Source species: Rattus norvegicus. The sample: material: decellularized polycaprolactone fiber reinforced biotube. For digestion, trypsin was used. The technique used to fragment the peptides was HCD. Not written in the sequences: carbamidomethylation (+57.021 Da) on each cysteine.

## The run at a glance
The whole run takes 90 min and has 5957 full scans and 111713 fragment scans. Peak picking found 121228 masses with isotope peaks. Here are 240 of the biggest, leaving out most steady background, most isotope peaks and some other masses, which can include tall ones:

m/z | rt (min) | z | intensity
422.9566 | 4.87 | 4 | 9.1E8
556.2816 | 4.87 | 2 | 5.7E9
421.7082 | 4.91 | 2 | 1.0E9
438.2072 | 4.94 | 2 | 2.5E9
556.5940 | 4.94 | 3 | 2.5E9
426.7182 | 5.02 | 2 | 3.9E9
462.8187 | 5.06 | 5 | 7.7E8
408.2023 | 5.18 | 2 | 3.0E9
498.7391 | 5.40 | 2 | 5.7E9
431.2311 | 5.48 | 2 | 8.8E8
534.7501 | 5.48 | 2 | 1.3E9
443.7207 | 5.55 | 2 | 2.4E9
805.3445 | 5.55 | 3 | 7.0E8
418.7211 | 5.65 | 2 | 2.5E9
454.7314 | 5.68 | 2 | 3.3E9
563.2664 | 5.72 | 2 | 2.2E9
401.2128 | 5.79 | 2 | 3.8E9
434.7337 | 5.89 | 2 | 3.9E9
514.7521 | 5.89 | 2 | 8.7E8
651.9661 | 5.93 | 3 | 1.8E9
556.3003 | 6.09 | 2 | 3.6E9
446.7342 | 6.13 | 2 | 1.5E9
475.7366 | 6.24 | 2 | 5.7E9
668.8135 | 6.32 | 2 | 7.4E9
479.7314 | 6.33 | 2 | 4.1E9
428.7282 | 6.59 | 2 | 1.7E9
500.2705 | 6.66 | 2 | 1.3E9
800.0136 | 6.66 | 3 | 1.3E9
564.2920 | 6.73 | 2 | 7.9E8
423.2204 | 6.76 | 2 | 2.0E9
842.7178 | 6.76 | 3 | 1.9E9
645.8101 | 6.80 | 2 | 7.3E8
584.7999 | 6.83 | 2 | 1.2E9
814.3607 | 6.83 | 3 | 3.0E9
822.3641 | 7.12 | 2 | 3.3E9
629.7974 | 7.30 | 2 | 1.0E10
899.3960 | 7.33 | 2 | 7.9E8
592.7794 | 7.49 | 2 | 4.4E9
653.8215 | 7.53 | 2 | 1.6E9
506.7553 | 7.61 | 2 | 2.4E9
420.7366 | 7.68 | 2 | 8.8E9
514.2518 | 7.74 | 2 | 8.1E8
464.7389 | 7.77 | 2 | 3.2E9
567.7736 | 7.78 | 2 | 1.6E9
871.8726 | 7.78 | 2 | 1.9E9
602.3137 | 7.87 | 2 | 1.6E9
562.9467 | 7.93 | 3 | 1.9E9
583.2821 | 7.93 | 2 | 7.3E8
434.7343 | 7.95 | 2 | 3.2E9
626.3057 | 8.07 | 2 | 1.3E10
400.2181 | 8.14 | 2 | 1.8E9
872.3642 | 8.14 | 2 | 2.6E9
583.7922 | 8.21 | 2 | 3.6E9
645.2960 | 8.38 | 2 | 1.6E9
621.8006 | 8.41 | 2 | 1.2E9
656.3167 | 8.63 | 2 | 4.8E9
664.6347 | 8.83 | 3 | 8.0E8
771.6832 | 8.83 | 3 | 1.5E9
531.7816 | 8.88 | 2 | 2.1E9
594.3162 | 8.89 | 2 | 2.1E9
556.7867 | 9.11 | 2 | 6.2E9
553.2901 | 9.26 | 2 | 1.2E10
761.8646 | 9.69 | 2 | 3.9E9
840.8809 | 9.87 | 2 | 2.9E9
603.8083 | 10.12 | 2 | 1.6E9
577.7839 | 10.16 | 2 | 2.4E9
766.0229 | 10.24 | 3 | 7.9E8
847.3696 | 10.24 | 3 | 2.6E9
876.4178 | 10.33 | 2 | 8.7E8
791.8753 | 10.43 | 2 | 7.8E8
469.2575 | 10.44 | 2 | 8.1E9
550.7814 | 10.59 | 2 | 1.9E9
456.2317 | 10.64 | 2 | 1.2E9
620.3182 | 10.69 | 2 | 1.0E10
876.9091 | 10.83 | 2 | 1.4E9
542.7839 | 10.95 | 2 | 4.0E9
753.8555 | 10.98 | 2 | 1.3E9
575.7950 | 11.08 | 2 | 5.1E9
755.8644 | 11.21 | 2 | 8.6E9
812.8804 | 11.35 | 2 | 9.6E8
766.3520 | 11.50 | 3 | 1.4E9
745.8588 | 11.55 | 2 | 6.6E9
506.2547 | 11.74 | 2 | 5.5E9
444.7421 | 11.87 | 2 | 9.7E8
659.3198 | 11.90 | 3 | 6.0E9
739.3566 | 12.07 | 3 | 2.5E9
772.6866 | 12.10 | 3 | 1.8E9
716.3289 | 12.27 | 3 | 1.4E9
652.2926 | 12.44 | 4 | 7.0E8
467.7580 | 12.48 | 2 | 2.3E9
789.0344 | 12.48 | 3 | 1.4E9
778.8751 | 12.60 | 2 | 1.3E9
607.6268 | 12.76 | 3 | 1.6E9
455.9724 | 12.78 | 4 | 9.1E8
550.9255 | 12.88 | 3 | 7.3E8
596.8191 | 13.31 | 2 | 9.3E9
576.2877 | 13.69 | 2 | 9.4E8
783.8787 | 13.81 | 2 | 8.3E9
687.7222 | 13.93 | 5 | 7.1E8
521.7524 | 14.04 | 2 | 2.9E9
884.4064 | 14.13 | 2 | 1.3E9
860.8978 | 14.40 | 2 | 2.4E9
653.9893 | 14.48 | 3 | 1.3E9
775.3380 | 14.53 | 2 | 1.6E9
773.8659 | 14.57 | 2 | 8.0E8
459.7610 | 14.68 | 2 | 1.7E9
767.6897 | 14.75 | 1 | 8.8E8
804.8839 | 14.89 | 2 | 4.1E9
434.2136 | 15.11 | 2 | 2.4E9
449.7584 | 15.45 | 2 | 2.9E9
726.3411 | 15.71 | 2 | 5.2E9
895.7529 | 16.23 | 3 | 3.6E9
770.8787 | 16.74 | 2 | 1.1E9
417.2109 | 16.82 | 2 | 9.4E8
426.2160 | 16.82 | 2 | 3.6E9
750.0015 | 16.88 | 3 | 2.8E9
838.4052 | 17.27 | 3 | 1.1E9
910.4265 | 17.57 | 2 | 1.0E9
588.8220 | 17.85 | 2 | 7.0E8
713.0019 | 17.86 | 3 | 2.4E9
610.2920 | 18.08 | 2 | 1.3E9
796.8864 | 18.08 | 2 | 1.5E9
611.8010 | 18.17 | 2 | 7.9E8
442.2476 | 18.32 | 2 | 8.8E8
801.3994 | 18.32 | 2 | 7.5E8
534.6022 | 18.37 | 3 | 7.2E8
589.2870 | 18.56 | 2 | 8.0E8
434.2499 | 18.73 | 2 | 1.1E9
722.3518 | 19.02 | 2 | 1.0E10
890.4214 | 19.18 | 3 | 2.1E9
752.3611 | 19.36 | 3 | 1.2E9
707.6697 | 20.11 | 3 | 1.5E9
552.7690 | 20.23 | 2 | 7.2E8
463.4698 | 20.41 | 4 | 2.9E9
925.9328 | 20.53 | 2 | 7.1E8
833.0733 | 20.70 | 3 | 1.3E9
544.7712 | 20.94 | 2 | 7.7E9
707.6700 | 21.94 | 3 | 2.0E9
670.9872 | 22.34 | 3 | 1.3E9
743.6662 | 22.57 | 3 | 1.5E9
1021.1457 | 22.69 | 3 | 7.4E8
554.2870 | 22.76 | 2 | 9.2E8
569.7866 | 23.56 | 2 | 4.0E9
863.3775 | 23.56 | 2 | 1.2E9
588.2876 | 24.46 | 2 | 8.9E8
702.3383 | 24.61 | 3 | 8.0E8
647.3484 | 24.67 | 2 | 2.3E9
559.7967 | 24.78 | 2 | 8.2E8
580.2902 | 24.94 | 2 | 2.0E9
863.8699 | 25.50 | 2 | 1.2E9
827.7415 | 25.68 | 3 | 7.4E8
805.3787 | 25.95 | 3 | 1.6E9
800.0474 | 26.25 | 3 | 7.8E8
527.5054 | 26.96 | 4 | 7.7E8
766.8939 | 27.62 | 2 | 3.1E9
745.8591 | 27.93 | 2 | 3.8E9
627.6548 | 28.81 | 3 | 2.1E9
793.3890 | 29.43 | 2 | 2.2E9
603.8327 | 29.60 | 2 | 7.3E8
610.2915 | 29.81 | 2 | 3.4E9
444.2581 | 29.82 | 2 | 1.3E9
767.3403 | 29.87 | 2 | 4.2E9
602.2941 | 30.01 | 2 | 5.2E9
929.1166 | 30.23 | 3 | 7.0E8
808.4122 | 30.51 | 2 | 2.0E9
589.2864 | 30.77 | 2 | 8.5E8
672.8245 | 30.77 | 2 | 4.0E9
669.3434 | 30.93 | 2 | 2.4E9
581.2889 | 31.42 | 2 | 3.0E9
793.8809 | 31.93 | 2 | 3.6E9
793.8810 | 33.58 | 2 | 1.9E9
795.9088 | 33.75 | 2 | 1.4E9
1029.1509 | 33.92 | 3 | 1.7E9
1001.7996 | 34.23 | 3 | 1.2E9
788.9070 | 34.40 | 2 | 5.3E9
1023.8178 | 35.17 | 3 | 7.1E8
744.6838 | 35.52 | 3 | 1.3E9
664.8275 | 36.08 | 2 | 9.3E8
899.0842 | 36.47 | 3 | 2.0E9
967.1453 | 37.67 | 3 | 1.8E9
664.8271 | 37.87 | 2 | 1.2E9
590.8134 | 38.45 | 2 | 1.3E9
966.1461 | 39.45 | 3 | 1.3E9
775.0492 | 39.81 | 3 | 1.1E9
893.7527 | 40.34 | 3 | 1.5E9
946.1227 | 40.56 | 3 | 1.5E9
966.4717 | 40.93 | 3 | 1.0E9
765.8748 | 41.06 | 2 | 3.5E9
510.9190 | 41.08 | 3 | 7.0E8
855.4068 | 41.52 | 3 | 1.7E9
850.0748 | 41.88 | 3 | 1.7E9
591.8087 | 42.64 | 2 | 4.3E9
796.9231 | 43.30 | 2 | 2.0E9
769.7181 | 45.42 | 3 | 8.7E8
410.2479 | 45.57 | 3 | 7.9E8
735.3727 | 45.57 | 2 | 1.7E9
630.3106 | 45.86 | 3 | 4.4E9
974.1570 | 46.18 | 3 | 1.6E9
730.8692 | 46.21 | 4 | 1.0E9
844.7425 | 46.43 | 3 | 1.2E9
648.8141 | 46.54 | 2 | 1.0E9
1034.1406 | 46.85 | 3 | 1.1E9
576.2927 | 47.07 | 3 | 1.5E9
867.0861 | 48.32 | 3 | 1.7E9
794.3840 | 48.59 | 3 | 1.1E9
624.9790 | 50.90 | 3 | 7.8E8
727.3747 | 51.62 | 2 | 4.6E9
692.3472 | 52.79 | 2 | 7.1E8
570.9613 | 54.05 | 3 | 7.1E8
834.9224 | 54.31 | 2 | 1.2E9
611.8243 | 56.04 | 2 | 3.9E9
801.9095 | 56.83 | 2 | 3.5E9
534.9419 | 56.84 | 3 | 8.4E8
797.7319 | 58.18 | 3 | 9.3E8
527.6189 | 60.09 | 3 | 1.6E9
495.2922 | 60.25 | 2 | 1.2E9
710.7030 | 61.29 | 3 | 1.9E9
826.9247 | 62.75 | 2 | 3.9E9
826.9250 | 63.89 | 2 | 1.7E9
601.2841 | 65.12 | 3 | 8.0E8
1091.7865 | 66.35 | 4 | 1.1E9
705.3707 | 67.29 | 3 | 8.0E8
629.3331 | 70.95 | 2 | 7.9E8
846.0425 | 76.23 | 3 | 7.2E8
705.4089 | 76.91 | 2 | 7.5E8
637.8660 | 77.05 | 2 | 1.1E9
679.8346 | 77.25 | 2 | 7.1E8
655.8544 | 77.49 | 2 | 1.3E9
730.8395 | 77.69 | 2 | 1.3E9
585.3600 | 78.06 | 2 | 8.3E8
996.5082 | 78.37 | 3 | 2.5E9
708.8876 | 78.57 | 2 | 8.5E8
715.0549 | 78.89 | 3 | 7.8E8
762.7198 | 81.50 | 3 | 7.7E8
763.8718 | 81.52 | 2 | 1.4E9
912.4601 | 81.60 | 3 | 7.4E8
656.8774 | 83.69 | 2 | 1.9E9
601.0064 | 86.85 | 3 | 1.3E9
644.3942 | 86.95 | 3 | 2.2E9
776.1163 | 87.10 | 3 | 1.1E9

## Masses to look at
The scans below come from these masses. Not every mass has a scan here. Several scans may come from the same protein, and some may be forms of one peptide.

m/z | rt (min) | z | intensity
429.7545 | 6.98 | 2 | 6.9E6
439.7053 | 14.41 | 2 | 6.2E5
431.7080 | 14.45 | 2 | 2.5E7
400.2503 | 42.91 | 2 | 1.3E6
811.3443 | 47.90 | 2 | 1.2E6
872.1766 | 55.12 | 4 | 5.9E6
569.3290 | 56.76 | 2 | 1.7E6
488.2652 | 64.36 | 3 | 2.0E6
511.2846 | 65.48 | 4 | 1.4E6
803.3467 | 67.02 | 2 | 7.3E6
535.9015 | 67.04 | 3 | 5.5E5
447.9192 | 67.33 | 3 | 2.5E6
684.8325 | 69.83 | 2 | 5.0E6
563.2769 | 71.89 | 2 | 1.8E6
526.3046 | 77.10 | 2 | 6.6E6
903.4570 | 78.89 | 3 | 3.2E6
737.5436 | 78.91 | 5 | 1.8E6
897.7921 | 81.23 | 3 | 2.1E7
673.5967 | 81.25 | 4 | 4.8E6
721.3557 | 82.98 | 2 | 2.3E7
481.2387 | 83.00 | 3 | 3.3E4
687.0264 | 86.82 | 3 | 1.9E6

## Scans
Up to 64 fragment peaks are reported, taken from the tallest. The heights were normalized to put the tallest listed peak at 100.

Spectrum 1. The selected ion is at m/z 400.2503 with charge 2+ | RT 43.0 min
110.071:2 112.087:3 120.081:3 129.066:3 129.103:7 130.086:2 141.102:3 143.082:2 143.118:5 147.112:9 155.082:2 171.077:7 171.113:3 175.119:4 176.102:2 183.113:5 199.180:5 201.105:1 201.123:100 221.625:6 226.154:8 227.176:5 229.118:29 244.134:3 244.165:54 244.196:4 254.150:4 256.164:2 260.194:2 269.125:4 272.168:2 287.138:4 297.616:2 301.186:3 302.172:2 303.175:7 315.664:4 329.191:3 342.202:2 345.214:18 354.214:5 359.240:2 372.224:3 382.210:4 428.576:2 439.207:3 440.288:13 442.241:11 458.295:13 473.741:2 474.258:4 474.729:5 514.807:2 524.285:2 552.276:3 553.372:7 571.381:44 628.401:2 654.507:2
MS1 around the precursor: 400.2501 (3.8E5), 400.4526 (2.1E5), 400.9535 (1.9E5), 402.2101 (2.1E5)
Best candidate: DLLLTPK
Chance of being right: 0.45
Next best: DLILTPK, 0.45
The I/L forms fit the peaks equally well.
From: Unconventional myosin-Ie (Myo1e, Q63356)
Peaks accounted for (top candidate):
y_1-H2O 129.10
y_1-NH3 130.09
y_1 147.11
int. LL-CO 199.18
a_2 201.12
y_2-H2O 226.15
int. LL 227.18
b_2 229.12
y_2 244.17
b_3 342.20
y_3 345.21
y_4-H2O 440.29
y_4 458.30
y_5-H2O 553.37
y_5 571.38

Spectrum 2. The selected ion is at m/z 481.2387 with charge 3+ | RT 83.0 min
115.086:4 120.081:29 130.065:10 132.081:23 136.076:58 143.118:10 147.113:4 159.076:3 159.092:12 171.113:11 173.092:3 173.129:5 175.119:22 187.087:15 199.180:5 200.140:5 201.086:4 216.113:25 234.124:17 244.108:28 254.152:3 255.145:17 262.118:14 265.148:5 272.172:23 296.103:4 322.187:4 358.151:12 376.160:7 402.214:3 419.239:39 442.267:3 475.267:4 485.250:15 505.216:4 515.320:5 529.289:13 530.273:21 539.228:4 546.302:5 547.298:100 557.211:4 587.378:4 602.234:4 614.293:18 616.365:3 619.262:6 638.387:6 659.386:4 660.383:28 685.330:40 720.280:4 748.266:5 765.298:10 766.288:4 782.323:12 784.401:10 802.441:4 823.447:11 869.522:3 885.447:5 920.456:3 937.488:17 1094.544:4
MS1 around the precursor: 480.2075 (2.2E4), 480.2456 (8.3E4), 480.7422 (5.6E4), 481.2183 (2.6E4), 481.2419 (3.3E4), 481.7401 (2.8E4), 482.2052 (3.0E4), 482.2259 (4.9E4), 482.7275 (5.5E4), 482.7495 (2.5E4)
Best candidate: GWNFNYLQFPR
Chance of being right: 0.99
Next best: -
From: Sphingosine-1-phosphate lyase 1 (Sgpl1, Q8CHN6)
Peaks accounted for:
F immonium 120.08
Y immonium 136.08
W immonium 159.09
y_1 175.12
a_2 216.11
int. NF-CO 234.12
b_2 244.11
y_2-NH3 255.15
int. NF 262.12
y_2 272.17
b_3 358.15
int. NFN 376.16
y_3-NH3 402.21
y_3 419.24
b_4 505.22
y_4-H2O 529.29
y_4-NH3 530.27
int. NFNY 539.23
y_4 547.30
b_5-NH3 602.23
b_5 619.26
y_5 660.38
b_6-NH3 765.30
b_6 782.32
y_6 823.45
y_7-NH3 920.46
y_7 937.49
Probable co-eluting peptide: VALTGLTVAEYFR/3 at m/z 480.60, with b_2 171.11, y_2 322.19, b_5 442.27, y_3 485.25, y_4 614.29, y_5 685.33, y_6 784.40, y_7 885.45

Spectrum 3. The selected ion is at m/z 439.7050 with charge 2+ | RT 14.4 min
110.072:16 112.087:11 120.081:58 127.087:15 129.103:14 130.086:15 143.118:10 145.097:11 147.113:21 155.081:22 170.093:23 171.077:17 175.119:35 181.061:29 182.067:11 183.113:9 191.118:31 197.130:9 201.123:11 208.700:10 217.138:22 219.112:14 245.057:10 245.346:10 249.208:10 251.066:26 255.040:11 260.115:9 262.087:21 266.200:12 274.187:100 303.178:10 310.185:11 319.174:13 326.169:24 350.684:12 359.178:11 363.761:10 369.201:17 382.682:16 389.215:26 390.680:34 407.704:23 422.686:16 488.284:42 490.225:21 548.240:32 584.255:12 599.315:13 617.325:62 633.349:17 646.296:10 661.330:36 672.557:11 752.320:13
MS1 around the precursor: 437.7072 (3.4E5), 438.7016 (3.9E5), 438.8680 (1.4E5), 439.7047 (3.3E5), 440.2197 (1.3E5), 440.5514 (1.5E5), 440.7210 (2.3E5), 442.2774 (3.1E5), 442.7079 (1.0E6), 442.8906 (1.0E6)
Best candidate: NM[+15.9949]EVDVR
Chance of being right: 0.99
Next best: -
From: Sphingosine-1-phosphate lyase 1 (Sgpl1, Q8CHN6)
Peaks accounted for:
R-NH3 immonium 112.09
y_1 175.12
b_2-NH3 245.06
b_2 262.09
y_2 274.19
y_6-CH4SO 2+ 350.68
y_6 2+ 382.68
y_3 389.22
parent-CH4SO 2+ 407.70
y_4 488.28
y_5-H2O 599.32
y_5 617.33

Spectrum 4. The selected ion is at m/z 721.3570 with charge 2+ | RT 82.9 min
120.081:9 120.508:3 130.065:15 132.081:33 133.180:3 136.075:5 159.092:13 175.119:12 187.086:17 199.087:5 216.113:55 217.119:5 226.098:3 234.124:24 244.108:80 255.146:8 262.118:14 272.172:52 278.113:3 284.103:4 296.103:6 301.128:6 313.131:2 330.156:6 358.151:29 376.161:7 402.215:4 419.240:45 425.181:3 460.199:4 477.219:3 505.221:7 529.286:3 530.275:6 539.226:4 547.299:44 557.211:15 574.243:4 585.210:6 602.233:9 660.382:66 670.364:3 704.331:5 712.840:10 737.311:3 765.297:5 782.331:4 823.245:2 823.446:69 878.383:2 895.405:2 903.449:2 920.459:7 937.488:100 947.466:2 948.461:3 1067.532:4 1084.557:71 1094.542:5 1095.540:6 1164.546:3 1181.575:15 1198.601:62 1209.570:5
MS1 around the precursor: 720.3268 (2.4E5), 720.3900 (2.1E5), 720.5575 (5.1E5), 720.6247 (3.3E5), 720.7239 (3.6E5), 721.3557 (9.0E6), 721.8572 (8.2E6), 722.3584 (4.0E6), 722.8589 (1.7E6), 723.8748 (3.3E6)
Same neutral mass as scan 2, at another charge and at about the same time. Shared peaks include that scan's b_6, y_1, y_2, y_3, y_4, y_5, y_6 and y_7.
Best candidate: GWNFNYLQFPR
Chance of being right: 0.99
Next best: -
From: Sphingosine-1-phosphate lyase 1 (Sgpl1, Q8CHN6)
Peaks accounted for:
F immonium 120.08
Y immonium 136.08
W immonium 159.09
y_1 175.12
a_2 216.11
b_2-H2O 226.10
int. NF-CO 234.12
b_2 244.11
y_2-NH3 255.15
int. NF 262.12
y_2 272.17
int. NY 278.11
int. WN 301.13
a_3 330.16
b_3 358.15
int. NFN 376.16
y_3-NH3 402.22
y_3 419.24
int. FNY 425.18
b_4 505.22
y_4-H2O 529.29
y_4-NH3 530.28
int. NFNY 539.23
y_4 547.30
b_5-NH3 602.23
y_5 660.38
parent-NH3 2+ 712.84
b_6-NH3 765.30
b_6 782.33
y_6 823.45
b_7-NH3 878.38
b_7 895.41
y_7-NH3 920.46
y_7 937.49
y_8-NH3 1067.53
y_8 1084.56
y_9-NH3 1181.58
y_9 1198.60

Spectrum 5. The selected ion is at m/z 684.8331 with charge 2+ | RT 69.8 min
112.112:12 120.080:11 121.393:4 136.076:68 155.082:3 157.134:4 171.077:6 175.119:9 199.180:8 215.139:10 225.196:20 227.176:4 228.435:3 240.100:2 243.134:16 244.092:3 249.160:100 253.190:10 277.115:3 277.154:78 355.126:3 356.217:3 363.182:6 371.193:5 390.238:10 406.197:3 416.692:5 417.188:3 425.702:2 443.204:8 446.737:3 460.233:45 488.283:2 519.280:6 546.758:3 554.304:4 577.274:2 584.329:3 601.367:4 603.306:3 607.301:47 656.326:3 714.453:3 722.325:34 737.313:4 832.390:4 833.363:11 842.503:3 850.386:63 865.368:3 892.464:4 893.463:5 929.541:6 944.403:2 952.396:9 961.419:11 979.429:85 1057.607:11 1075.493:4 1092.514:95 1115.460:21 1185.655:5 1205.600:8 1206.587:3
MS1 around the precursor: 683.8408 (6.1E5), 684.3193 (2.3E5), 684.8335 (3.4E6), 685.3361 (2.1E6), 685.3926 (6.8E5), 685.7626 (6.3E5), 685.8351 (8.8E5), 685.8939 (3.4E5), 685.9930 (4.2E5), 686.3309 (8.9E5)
Best candidate: YLLEQDFPGMR
Chance of being right: 0.99
Next best: -
From: EH-domain containing 4 (Ehd4, Q8R3Z7)
Peaks accounted for:
F immonium 120.08
Y immonium 136.08
int. PG 155.08
y_1 175.12
int. LL-CO 199.18
int. LE-CO 215.14
int. LL 227.18
int. LE 243.13
int. QD 244.09
a_2 249.16
b_2 277.15
int. LLE 356.22
y_3 363.18
int. LEQ 371.19
b_3 390.24
y_7-H2O 2+ 416.69
y_7-NH3 2+ 417.19
y_7 2+ 425.70
y_4-NH3 443.20
y_4 460.23
b_4 519.28
y_9 2+ 546.76
y_10 2+ 603.31
y_5 607.30
y_6 722.33
y_7-NH3 833.36
y_7 850.39
y_8-H2O 961.42
y_8 979.43
y_9-NH3 1075.49
y_9 1092.51
y_10 1205.60

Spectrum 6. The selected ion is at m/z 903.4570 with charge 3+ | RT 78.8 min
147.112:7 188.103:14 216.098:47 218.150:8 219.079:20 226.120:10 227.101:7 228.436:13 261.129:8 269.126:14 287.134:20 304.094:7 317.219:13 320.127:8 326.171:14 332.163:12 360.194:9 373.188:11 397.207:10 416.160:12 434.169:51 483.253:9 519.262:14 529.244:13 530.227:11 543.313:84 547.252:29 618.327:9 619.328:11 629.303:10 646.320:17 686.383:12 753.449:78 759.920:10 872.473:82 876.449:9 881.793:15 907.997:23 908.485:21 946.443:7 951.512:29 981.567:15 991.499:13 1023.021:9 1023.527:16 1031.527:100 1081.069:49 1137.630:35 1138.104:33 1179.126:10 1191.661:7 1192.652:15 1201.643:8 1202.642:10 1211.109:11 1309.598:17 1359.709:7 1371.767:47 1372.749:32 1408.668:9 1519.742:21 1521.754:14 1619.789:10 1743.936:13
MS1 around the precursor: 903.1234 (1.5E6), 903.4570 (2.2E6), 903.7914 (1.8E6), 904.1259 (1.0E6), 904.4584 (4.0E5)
Best candidate: NTAM[+15.9949]LVCSAPQFPHGVIDPIPEVAK picked at isotope +1
Chance of being right: 0.99
Next best: -
From: Sphingosine-1-phosphate lyase 1 (Sgpl1, Q8CHN6)
Peaks accounted for:
y_1 147.11
a_2 188.10
b_2 216.10
y_2 218.15
int. AM[+15.9949] 219.08
int. PQ 226.12
int. PE 227.10
int. M[+15.9949]L 261.13
b_3-H2O 269.13
b_3 287.13
y_3 317.22
int. TAM[+15.9949] 320.13
int. IDP 326.17
int. AM[+15.9949]L 332.16
int. M[+15.9949]LV 360.19
int. LVC 373.19
int. PEVA 397.21
b_4-H2O 416.16
b_4 434.17
b_5-CH4SO 483.25
a_5 519.26
b_5-H2O 529.24
b_5-NH3 530.23
y_5 543.31
b_5 547.25
a_6 618.33
a_6 iso1 619.33
b_6-NH3 629.30
b_6 646.32
y_13 2+ 686.38
y_7 753.45
y_14 2+ 759.92
y_16 2+ 872.47
parent-CH4SO 3+ 881.79
y_17 2+ 908.00
y_18 2+ 951.51
y_9 981.57
y_19-NH3 2+ 1023.02
y_19-NH3 2+ iso1 1023.53
y_19 2+ 1031.53
y_20 2+ 1081.07
y_11 1137.63
y_22 2+ 1211.11
y_13 1371.77
y_16 1743.94

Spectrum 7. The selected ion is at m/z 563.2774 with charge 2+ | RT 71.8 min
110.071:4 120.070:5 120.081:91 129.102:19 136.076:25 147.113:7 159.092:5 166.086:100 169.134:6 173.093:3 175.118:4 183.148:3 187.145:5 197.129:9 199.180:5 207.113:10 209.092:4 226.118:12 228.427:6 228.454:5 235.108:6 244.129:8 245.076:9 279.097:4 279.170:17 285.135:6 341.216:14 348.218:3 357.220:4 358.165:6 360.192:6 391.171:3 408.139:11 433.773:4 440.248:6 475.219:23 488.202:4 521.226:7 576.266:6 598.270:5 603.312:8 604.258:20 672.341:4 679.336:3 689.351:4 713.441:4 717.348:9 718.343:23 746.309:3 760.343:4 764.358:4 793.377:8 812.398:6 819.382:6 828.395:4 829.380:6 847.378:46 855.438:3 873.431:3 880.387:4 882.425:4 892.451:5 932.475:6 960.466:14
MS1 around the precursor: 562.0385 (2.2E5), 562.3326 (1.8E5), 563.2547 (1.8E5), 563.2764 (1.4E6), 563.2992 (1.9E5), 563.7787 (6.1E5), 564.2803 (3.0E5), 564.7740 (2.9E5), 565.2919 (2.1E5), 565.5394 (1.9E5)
Best candidate: DKPVYDELF
Chance of being right: 0.99
Next best: -
From: EH-domain containing 4 (Ehd4, Q8R3Z7)
Peaks accounted for:
F immonium 120.08
Y immonium 136.08
y_1 166.09
int. PV-CO 169.13
int. PV 197.13
b_2-H2O 226.12
b_2 244.13
int. DE 245.08
int. YD 279.10
y_2 279.17
int. PVY 360.19
int. YDE 408.14
b_4 440.25
int. PVYD 475.22
int. YDEL 521.23
b_5 603.31
int. PVYDE 604.26
int. PVYDEL 717.35
b_6 718.34
a_7 819.38
b_7-H2O 829.38
b_7 847.38
y_7 882.43
a_8 932.48
b_8 960.47

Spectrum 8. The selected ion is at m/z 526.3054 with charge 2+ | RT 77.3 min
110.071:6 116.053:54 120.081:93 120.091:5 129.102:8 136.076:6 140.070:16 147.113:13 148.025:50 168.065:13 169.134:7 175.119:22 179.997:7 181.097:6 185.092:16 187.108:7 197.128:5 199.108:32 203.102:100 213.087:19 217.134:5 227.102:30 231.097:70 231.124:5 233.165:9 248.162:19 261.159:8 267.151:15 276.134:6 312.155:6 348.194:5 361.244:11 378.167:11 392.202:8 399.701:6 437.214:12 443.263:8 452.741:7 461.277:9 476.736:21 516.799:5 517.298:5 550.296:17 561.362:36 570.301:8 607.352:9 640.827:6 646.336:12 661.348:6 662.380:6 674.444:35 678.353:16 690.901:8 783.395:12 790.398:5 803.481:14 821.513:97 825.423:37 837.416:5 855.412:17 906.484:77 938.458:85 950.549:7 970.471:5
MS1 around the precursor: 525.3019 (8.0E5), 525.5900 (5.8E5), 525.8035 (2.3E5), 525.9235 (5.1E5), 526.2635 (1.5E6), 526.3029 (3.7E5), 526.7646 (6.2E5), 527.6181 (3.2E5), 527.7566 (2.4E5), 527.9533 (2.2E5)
Best candidate: TEFLSLLTK
Chance of being right: 0.99
Next best: -
From: Unconventional myosin-Ie (Myo1e, Q63356)
Peaks accounted for:
F immonium 120.08
y_1-H2O 129.10
y_1 147.11
a_2 203.10
b_2-H2O 213.09
b_2 231.10
int. FL-CO 233.17
y_2 248.16
int. FL 261.16
int. FLS 348.19
y_3 361.24
b_3 378.17
int. FLSL 461.28
parent-H2O 2+ 517.30
y_5 561.36
y_6 674.44
y_7 821.51
y_8 950.55

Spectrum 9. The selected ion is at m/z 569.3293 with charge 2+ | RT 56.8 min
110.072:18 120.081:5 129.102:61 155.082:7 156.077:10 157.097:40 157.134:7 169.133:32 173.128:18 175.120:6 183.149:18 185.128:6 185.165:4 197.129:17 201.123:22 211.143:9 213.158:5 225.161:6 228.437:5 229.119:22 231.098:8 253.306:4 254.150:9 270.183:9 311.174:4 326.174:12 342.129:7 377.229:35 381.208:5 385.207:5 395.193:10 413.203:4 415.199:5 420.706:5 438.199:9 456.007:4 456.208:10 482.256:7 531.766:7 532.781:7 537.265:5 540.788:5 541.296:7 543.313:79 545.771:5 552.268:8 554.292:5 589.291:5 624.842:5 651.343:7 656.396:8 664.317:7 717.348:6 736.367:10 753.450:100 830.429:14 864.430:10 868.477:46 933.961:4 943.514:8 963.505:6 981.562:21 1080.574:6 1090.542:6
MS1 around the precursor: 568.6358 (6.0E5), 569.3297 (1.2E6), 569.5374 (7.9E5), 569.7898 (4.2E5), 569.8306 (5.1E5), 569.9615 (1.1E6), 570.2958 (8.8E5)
Best candidate: GVIDPIPEVAK
Chance of being right: 0.99
Next best: -
From: Sphingosine-1-phosphate lyase 1 (Sgpl1, Q8CHN6)
Peaks accounted for:
a_2 129.10
b_2 157.10
int. PI-CO 183.15
int. VI-CO 185.17
y_2-NH3 201.12
int. PI 211.14
int. VI 213.16
int. ID 229.12
b_3 270.18
y_7 2+ 377.23
b_4 385.21
b_5 482.26
y_5 543.31
y_6 656.40
y_7 753.45
y_8 868.48
y_9 981.56

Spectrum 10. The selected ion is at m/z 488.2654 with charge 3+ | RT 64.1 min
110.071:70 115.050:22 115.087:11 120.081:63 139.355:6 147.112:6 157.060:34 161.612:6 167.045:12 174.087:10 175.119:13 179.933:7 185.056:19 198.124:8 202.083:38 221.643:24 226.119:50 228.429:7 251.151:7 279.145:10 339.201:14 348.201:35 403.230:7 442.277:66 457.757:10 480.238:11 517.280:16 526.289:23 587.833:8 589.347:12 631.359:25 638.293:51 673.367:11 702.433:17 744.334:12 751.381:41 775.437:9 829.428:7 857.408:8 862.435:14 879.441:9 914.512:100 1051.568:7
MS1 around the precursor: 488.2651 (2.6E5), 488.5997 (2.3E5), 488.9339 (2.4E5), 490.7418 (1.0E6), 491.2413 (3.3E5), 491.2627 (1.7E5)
Best candidate: SNPLHPDIFPGLR
Chance of being right: 0.99
Next best: -
From: Sphingosine-1-phosphate lyase 1 (Sgpl1, Q8CHN6)
Peaks accounted for:
H immonium 110.07
F immonium 120.08
a_2 174.09
y_1 175.12
b_2-NH3 185.06
b_2 202.08
y_4 2+ 221.64
int. LH 251.15
int. PLH 348.20
y_4 442.28
y_8 2+ 457.76
y_9-H2O 2+ 517.28
y_9 2+ 526.29
y_5 589.35
y_11 2+ 631.36
int. PLHPDI 673.37
y_6 702.43
b_7-NH3 744.33
y_8 914.51
y_9 1051.57

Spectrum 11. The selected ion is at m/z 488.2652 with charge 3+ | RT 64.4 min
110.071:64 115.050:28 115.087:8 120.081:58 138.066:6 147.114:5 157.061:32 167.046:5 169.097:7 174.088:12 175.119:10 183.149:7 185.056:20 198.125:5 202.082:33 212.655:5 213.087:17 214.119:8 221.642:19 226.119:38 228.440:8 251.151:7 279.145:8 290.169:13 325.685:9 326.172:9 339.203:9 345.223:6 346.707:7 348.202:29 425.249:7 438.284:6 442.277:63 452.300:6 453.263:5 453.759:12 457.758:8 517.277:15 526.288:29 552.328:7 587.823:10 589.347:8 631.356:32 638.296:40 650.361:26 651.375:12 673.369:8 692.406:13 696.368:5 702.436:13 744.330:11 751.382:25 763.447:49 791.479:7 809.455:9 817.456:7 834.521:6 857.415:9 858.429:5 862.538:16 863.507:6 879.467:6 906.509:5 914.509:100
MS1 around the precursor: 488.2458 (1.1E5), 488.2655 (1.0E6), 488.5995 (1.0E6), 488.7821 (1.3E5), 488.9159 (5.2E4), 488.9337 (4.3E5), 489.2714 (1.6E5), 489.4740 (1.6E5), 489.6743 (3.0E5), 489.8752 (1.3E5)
The same precursor as scan 10 and at about the same time. Shared peaks include scan 10's y_4, y_4 2+, y_5, y_6, y_8, y_8 2+, y_9 2+ and y_11 2+.
Best candidate: SNPLHPDIFPGLR
Chance of being right: 0.99
Next best: -
From: Sphingosine-1-phosphate lyase 1 (Sgpl1, Q8CHN6)
Peaks accounted for:
H immonium 110.07
F immonium 120.08
a_2 174.09
y_1 175.12
b_2-NH3 185.06
b_2 202.08
int. PD 213.09
y_4 2+ 221.64
int. LH 251.15
int. PDI 326.17
y_3 345.22
int. PLH 348.20
y_4-NH3 425.25
y_4 442.28
y_8 2+ 457.76
y_9-H2O 2+ 517.28
y_9 2+ 526.29
y_5 589.35
y_11 2+ 631.36
int. PLHPDI 673.37
y_6 702.44
b_7-NH3 744.33
y_7 817.46
b_8-NH3 857.42
y_8 914.51

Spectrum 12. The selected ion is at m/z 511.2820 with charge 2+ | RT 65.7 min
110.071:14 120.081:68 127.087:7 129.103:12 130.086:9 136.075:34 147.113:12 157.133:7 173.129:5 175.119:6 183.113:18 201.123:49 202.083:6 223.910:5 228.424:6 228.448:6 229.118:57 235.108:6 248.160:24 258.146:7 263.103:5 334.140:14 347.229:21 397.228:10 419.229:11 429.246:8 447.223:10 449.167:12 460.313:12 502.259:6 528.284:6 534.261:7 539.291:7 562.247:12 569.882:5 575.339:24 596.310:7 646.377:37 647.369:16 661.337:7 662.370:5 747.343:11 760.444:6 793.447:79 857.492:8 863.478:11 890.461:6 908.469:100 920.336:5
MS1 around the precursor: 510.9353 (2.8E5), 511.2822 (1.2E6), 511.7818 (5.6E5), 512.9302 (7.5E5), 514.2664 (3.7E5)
Best candidate: IDFADIVTK
Chance of being right: 0.99
Next best: -
From: Unconventional myosin-Ie (Myo1e, Q63356)
Peaks accounted for:
F immonium 120.08
y_1-H2O 129.10
y_1-NH3 130.09
y_1 147.11
a_2 201.12
b_2 229.12
int. DF-CO 235.11
y_2 248.16
int. DF 263.10
int. DFA 334.14
y_3 347.23
y_7 2+ 397.23
a_4 419.23
b_4 447.22
int. DFAD 449.17
y_4 460.31
b_5 562.25
y_5 575.34
y_6 646.38
y_7 793.45
y_8-H2O 890.46
y_8 908.47

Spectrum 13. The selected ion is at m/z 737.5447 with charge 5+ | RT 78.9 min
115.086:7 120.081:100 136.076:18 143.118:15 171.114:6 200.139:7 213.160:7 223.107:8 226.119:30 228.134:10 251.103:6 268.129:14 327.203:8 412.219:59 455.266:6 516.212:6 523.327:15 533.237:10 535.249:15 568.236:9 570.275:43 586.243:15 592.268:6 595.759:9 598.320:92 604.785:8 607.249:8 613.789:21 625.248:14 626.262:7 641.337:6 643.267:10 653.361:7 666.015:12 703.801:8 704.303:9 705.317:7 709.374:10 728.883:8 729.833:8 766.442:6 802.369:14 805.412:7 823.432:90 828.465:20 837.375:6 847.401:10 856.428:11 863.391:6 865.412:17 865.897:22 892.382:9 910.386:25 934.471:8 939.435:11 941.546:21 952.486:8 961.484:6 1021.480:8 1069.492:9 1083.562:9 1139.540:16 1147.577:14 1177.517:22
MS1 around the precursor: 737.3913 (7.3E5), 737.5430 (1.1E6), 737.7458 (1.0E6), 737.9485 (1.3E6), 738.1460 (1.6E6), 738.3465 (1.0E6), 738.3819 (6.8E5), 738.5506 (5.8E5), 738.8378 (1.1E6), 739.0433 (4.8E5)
Best candidate: no reliable match

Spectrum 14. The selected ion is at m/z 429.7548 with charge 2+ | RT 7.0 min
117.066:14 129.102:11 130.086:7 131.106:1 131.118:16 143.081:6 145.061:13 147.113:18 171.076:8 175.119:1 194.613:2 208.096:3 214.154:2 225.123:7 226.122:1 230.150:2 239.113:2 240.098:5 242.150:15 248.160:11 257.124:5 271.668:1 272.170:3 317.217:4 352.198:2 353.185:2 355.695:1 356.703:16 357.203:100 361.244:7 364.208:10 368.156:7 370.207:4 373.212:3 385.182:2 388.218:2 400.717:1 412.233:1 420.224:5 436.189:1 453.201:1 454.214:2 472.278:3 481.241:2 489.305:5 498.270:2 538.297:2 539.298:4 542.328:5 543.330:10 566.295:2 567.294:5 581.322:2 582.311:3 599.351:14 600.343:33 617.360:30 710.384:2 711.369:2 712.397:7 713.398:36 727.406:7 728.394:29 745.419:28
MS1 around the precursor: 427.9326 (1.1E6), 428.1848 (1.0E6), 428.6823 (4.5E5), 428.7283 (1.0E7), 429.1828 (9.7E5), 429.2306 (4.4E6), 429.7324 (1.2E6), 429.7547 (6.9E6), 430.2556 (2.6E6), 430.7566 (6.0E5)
Best candidate: IQQQLTK
Chance of being right: 0.99
Next best: -
From: Sphingosine-1-phosphate lyase 1 (Sgpl1, Q8CHN6)
Peaks accounted for:
y_1-H2O 129.10
y_1-NH3 130.09
y_1 147.11
a_2 214.15
b_2-NH3 225.12
y_2-H2O 230.15
b_2 242.15
y_2 248.16
int. QQ 257.12
b_3-H2O 352.20
b_3-NH3 353.19
y_3 361.24
y_6-H2O 2+ 364.21
b_3 370.21
y_6 2+ 373.21
int. QQQ 385.18
y_4-NH3 472.28
b_4-NH3 481.24
y_4 489.31
b_4 498.27
y_5-H2O 599.35
y_5 617.36
b_6 712.40
y_6-H2O 727.41
y_6-NH3 728.39
y_6 745.42

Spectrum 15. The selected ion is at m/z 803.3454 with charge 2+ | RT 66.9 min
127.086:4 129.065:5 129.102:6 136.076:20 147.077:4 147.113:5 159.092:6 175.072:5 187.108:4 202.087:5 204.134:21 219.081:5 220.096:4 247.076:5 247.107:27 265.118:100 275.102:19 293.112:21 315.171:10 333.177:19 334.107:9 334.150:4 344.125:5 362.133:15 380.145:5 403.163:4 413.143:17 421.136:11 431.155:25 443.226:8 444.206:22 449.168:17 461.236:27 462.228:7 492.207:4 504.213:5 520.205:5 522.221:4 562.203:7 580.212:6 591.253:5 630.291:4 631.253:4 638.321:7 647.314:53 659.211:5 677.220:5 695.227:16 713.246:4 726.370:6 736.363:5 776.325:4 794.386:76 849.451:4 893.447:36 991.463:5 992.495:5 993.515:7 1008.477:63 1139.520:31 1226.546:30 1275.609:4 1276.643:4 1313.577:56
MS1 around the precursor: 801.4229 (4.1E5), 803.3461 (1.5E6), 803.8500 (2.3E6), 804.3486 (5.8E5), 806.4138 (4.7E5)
Best candidate: EYSSMDVFWQEGK
Chance of being right: 0.99
Next best: -
From: Sphingosine-1-phosphate lyase 1 (Sgpl1, Q8CHN6)
Peaks accounted for:
y_1-H2O 129.10
Y immonium 136.08
int. SS-CO 147.08
y_1 147.11
W immonium 159.09
int. SS 175.07
y_2-NH3 187.11
y_2 204.13
int. SM 219.08
int. MD 247.08
a_2 265.12
b_2-H2O 275.10
b_2 293.11
y_3-H2O 315.17
y_3 333.18
int. SMD 334.11
b_3-H2O 362.13
b_3 380.15
int. SSMD 421.14
y_4-H2O 443.23
y_4-NH3 444.21
b_4-H2O 449.17
y_4 461.24
b_5-H2O 580.21
int. FWQE 591.25
y_5-NH3 630.29
y_5 647.31
b_6-H2O 695.23
b_6 713.25
y_6 794.39
y_7 893.45
y_8-NH3 991.46
y_8 1008.48
y_9 1139.52
y_10 1226.55
y_11 1313.58

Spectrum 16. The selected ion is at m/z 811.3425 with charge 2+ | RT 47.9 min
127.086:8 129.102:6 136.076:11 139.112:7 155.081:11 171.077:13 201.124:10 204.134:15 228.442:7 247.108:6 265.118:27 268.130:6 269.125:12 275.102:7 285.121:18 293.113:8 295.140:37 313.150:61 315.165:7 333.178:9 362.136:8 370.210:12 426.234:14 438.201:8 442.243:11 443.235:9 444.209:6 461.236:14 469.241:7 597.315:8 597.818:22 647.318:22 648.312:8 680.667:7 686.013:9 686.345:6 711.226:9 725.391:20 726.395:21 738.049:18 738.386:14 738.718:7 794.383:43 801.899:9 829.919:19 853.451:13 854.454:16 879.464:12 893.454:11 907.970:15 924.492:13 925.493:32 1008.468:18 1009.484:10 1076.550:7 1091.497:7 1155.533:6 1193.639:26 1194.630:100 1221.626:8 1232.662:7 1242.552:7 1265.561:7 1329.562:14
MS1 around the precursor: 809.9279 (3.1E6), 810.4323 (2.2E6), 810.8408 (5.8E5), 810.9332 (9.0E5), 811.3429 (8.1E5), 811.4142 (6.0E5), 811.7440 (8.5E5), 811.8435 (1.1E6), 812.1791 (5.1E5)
Against scan 15, this peptide measures about 15.99 Da heavier. Shared peaks include that scan's b_2, y_2, y_3, y_4, y_5, y_6, y_7 and y_8. Shifted by that mass: scan 15's y_9 to 1155.53, y_10 to 1242.55, y_11 to 1329.56.
Best candidate: EYSSM[+15.9949]DVFWQEGK
Chance of being right: 0.99
Next best: -
From: Sphingosine-1-phosphate lyase 1 (Sgpl1, Q8CHN6)
Peaks accounted for:
y_1-H2O 129.10
Y immonium 136.08
y_2 204.13
a_2 265.12
b_2-H2O 275.10
b_2 293.11
y_3-H2O 315.17
y_3 333.18
b_3-H2O 362.14
y_4-NH3 444.21
y_4 461.24
y_5 647.32
b_6-H2O 711.23
y_6 794.38
y_7 893.45
y_8 1008.47
y_9 1155.53
y_10 1242.55
y_11 1329.56

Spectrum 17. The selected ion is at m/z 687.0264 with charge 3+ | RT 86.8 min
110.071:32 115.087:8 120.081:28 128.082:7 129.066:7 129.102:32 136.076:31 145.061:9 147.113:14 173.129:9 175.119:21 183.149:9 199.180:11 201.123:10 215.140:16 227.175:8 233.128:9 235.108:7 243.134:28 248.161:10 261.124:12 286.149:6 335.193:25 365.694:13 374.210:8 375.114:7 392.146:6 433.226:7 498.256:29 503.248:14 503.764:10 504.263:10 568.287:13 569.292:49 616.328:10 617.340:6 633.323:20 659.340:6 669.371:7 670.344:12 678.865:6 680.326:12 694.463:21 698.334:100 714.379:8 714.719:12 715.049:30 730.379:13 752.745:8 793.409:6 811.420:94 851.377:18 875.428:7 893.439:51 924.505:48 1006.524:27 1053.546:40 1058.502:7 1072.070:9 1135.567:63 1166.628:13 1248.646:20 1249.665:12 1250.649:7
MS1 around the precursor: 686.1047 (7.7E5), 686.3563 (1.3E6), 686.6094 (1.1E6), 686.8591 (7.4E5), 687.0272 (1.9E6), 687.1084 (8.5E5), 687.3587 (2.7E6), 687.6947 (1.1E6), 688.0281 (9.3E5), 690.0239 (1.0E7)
Best candidate: LKDFEPYLEILEAYSTK
Chance of being right: 0.99
Next best: -
From: Sphingosine-1-phosphate lyase 1 (Sgpl1, Q8CHN6)
Peaks accounted for:
F immonium 120.08
y_1-H2O 129.10
Y immonium 136.08
y_1 147.11
int. IL-CO 199.18
int. LE-CO 215.14
int. IL 227.18
int. PY-CO 233.13
int. AY 235.11
int. LE 243.13
y_2 248.16
int. PY 261.12
y_3 335.19
b_6 2+ 365.69
int. PYL 374.21
int. DFE 392.15
y_4 498.26
int. EPYL 503.25
b_8 2+ 503.76
b_8 2+ iso1 504.26
b_9 2+ 568.29
y_5 569.29
b_5 633.32
y_6-H2O 680.33
y_6 698.33
b_6 730.38
y_7-H2O 793.41
y_7 811.42
b_7-H2O 875.43
b_7 893.44
y_8 924.51
b_8 1006.52
y_9 1053.55
b_9 1135.57
y_10 1166.63
b_10 1248.65

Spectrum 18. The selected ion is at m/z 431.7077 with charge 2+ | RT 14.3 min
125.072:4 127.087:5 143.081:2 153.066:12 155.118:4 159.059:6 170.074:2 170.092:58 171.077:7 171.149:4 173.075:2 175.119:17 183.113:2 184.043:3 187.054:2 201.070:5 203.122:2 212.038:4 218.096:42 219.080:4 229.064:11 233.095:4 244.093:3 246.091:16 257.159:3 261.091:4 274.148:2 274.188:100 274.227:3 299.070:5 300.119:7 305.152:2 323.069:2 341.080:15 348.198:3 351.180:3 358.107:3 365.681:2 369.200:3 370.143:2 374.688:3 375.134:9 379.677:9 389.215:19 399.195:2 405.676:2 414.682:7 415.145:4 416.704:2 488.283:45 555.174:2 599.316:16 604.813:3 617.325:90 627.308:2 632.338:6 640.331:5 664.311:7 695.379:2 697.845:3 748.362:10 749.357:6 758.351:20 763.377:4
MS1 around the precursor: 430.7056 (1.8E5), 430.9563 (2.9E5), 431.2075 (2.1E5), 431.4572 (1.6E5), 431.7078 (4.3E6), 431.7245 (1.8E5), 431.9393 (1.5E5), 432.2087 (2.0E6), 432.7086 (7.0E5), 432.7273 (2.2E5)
Compared with scan 3, this peptide measures about 15.99 Da lighter. The peaks in common include that scan's y_1, y_2, y_3, y_4 and y_5. Shifted by that mass, divided by the ion's charge: that scan's b_2 to 246.09, y_6 2+ to 374.69.
Best candidate: NMEVDVR
Chance of being right: 0.99
Next best: -
From: Sphingosine-1-phosphate lyase 1 (Sgpl1, Q8CHN6)
Peaks accounted for:
y_1 175.12
a_2 218.10
b_2-NH3 229.06
int. ME-CO 233.10
b_2 246.09
y_2-NH3 257.16
int. ME 261.09
y_2 274.19
b_3-NH3 358.11
y_6-H2O 2+ 365.68
y_6 2+ 374.69
b_3 375.13
y_3 389.22
y_4 488.28
y_5-H2O 599.32
y_5 617.33
y_6 748.36

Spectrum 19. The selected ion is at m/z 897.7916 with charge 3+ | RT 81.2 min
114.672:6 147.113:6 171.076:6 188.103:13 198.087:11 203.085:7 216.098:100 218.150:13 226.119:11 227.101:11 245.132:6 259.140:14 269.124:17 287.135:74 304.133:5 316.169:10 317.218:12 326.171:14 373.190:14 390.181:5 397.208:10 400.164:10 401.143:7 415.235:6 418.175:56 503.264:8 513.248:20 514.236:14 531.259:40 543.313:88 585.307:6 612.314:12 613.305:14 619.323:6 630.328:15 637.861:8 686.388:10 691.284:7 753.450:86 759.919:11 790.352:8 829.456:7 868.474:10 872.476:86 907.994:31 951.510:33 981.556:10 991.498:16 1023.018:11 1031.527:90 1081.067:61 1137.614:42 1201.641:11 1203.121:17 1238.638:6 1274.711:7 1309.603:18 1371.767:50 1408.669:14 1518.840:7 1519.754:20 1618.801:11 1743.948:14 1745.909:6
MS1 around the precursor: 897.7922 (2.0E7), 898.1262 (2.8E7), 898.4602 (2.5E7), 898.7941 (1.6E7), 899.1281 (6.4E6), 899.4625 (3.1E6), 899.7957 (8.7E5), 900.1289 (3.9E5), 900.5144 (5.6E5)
Compared with scan 9, this peptide measures about 1553.71 Da heavier. Recurring here: that scan's y_5, y_7, y_8 and y_9.
Best candidate: NTAMLVCSAPQFPHGVIDPIPEVAK
Chance of being right: 0.99
Next best: -
From: Sphingosine-1-phosphate lyase 1 (Sgpl1, Q8CHN6)
Peaks accounted for:
y_1 147.11
a_2 188.10
b_2-H2O 198.09
int. AM 203.09
b_2 216.10
y_2 218.15
int. PQ 226.12
int. PE 227.10
int. ML 245.13
a_3 259.14
b_3-H2O 269.12
b_3 287.14
int. TAM 304.13
int. AML 316.17
y_3 317.22
int. IDP 326.17
int. LVC 373.19
a_4 390.18
int. PEVA 397.21
b_4-H2O 400.16
int. AMLV 415.24
b_4 418.18
a_5 503.26
b_5-H2O 513.25
b_5-NH3 514.24
b_5 531.26
y_5 543.31
b_6-H2O 612.31
b_6-NH3 613.31
int. PHGVID 619.32
b_6 630.33
y_12 2+ 637.86
y_13 2+ 686.39
y_7 753.45
y_14 2+ 759.92
b_7 790.35
y_8 868.47
y_16 2+ 872.48
y_17 2+ 907.99
y_18 2+ 951.51
y_9 981.56
y_19-NH3 2+ 1023.02
y_19 2+ 1031.53
y_20 2+ 1081.07
y_22 2+ 1203.12
y_23 2+ 1238.64
y_12 1274.71
y_13 1371.77
y_14 1518.84
y_16 1743.95

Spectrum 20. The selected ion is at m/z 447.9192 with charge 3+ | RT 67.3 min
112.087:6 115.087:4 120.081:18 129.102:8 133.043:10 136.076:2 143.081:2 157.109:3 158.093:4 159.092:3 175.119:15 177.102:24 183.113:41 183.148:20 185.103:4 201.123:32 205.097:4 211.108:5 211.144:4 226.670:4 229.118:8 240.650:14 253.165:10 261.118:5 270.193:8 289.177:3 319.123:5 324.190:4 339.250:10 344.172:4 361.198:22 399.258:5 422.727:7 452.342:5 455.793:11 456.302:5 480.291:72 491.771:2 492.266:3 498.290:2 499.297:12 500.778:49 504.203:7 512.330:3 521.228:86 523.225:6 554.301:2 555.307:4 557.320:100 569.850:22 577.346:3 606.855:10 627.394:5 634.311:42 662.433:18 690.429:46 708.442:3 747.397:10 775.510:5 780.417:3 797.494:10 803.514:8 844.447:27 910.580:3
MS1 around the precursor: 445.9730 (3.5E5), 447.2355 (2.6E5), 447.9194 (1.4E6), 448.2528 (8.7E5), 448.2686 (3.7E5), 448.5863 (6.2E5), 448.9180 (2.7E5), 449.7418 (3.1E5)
Best candidate: EVLRPLLCWR
Chance of being right: 0.99
Next best: -
From: Sphingosine 1-phosphate receptor 2 (S1pr2, P47752)
Peaks accounted for:
R-NH3 immonium 112.09
C(cam) immonium 133.04
y_1-H2O 157.11
y_1-NH3 158.09
W immonium 159.09
y_1 175.12
int. PL-CO 183.15
a_2 201.12
b_2-H2O 211.11
int. PL 211.14
b_2 229.12
b_4-H2O 2+ 240.65
y_3 2+ 261.12
int. LR 270.19
b_5-H2O 2+ 289.18
b_3-H2O 324.19
y_2-NH3 344.17
y_2 361.20
y_6 2+ 422.73
b_4-H2O 480.29
y_7-NH3 2+ 492.27
y_7 2+ 500.78
y_3-NH3 504.20
y_3 521.23
y_8 2+ 557.32
b_5-H2O 577.35
y_9 2+ 606.86
y_4 634.31
b_6-H2O 690.43
b_6 708.44
y_5 747.40
b_7-H2O 803.51
y_6 844.45

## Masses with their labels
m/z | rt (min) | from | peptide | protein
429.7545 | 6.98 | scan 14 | IQQQLTK | Sgpl1
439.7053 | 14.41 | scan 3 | NM[+15.9949]EVDVR | Sgpl1
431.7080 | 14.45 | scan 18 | NMEVDVR | Sgpl1
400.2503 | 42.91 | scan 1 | DLLLTPK (I or L uncertain) | Myo1e
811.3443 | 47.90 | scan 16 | EYSSM[+15.9949]DVFWQEGK | Sgpl1
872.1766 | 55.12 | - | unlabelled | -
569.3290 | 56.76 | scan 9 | GVIDPIPEVAK | Sgpl1
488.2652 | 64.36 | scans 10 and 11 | SNPLHPDIFPGLR | Sgpl1
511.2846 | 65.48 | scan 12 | IDFADIVTK | Myo1e
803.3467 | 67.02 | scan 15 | EYSSMDVFWQEGK | Sgpl1
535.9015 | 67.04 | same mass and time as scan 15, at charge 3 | EYSSMDVFWQEGK | Sgpl1
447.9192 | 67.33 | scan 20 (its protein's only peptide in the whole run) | EVLRPLLCWR | S1pr2 (rests on one peptide)
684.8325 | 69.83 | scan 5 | YLLEQDFPGMR | Ehd4
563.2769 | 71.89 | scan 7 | DKPVYDELF | Ehd4
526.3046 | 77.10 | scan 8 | TEFLSLLTK | Myo1e
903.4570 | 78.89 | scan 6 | NTAM[+15.9949]LVCSAPQFPHGVIDPIPEVAK picked at isotope +1 | Sgpl1
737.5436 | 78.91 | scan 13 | unlabelled | -
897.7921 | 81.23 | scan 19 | NTAMLVCSAPQFPHGVIDPIPEVAK | Sgpl1
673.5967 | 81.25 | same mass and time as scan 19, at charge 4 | NTAMLVCSAPQFPHGVIDPIPEVAK | Sgpl1
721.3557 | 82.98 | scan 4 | GWNFNYLQFPR | Sgpl1
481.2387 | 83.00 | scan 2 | GWNFNYLQFPR | Sgpl1
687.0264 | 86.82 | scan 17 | LKDFEPYLEILEAYSTK | Sgpl1

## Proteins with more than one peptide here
- Scans 1, 8 and 12: 3 peptides of Unconventional myosin-Ie (Myo1e, Q63356). These scans cover residues 764-772, 783-789 and 851-859 of its 1107 residues.
- Scans 2, 3, 4, 6, 9, 10, 11, 14, 15, 16, 17, 18 and 19: 8 peptides of Sphingosine-1-phosphate lyase 1 (Sgpl1, Q8CHN6). These scans cover residues 9-25, 88-94, 132-144, 170-182, 264-270, 279-303 and 471-481 of its 568 residues.
- Scans 5 and 7: 2 peptides of EH-domain containing 4 (Ehd4, Q8R3Z7). These scans cover residues 88-98 and 455-463 of its 549 residues.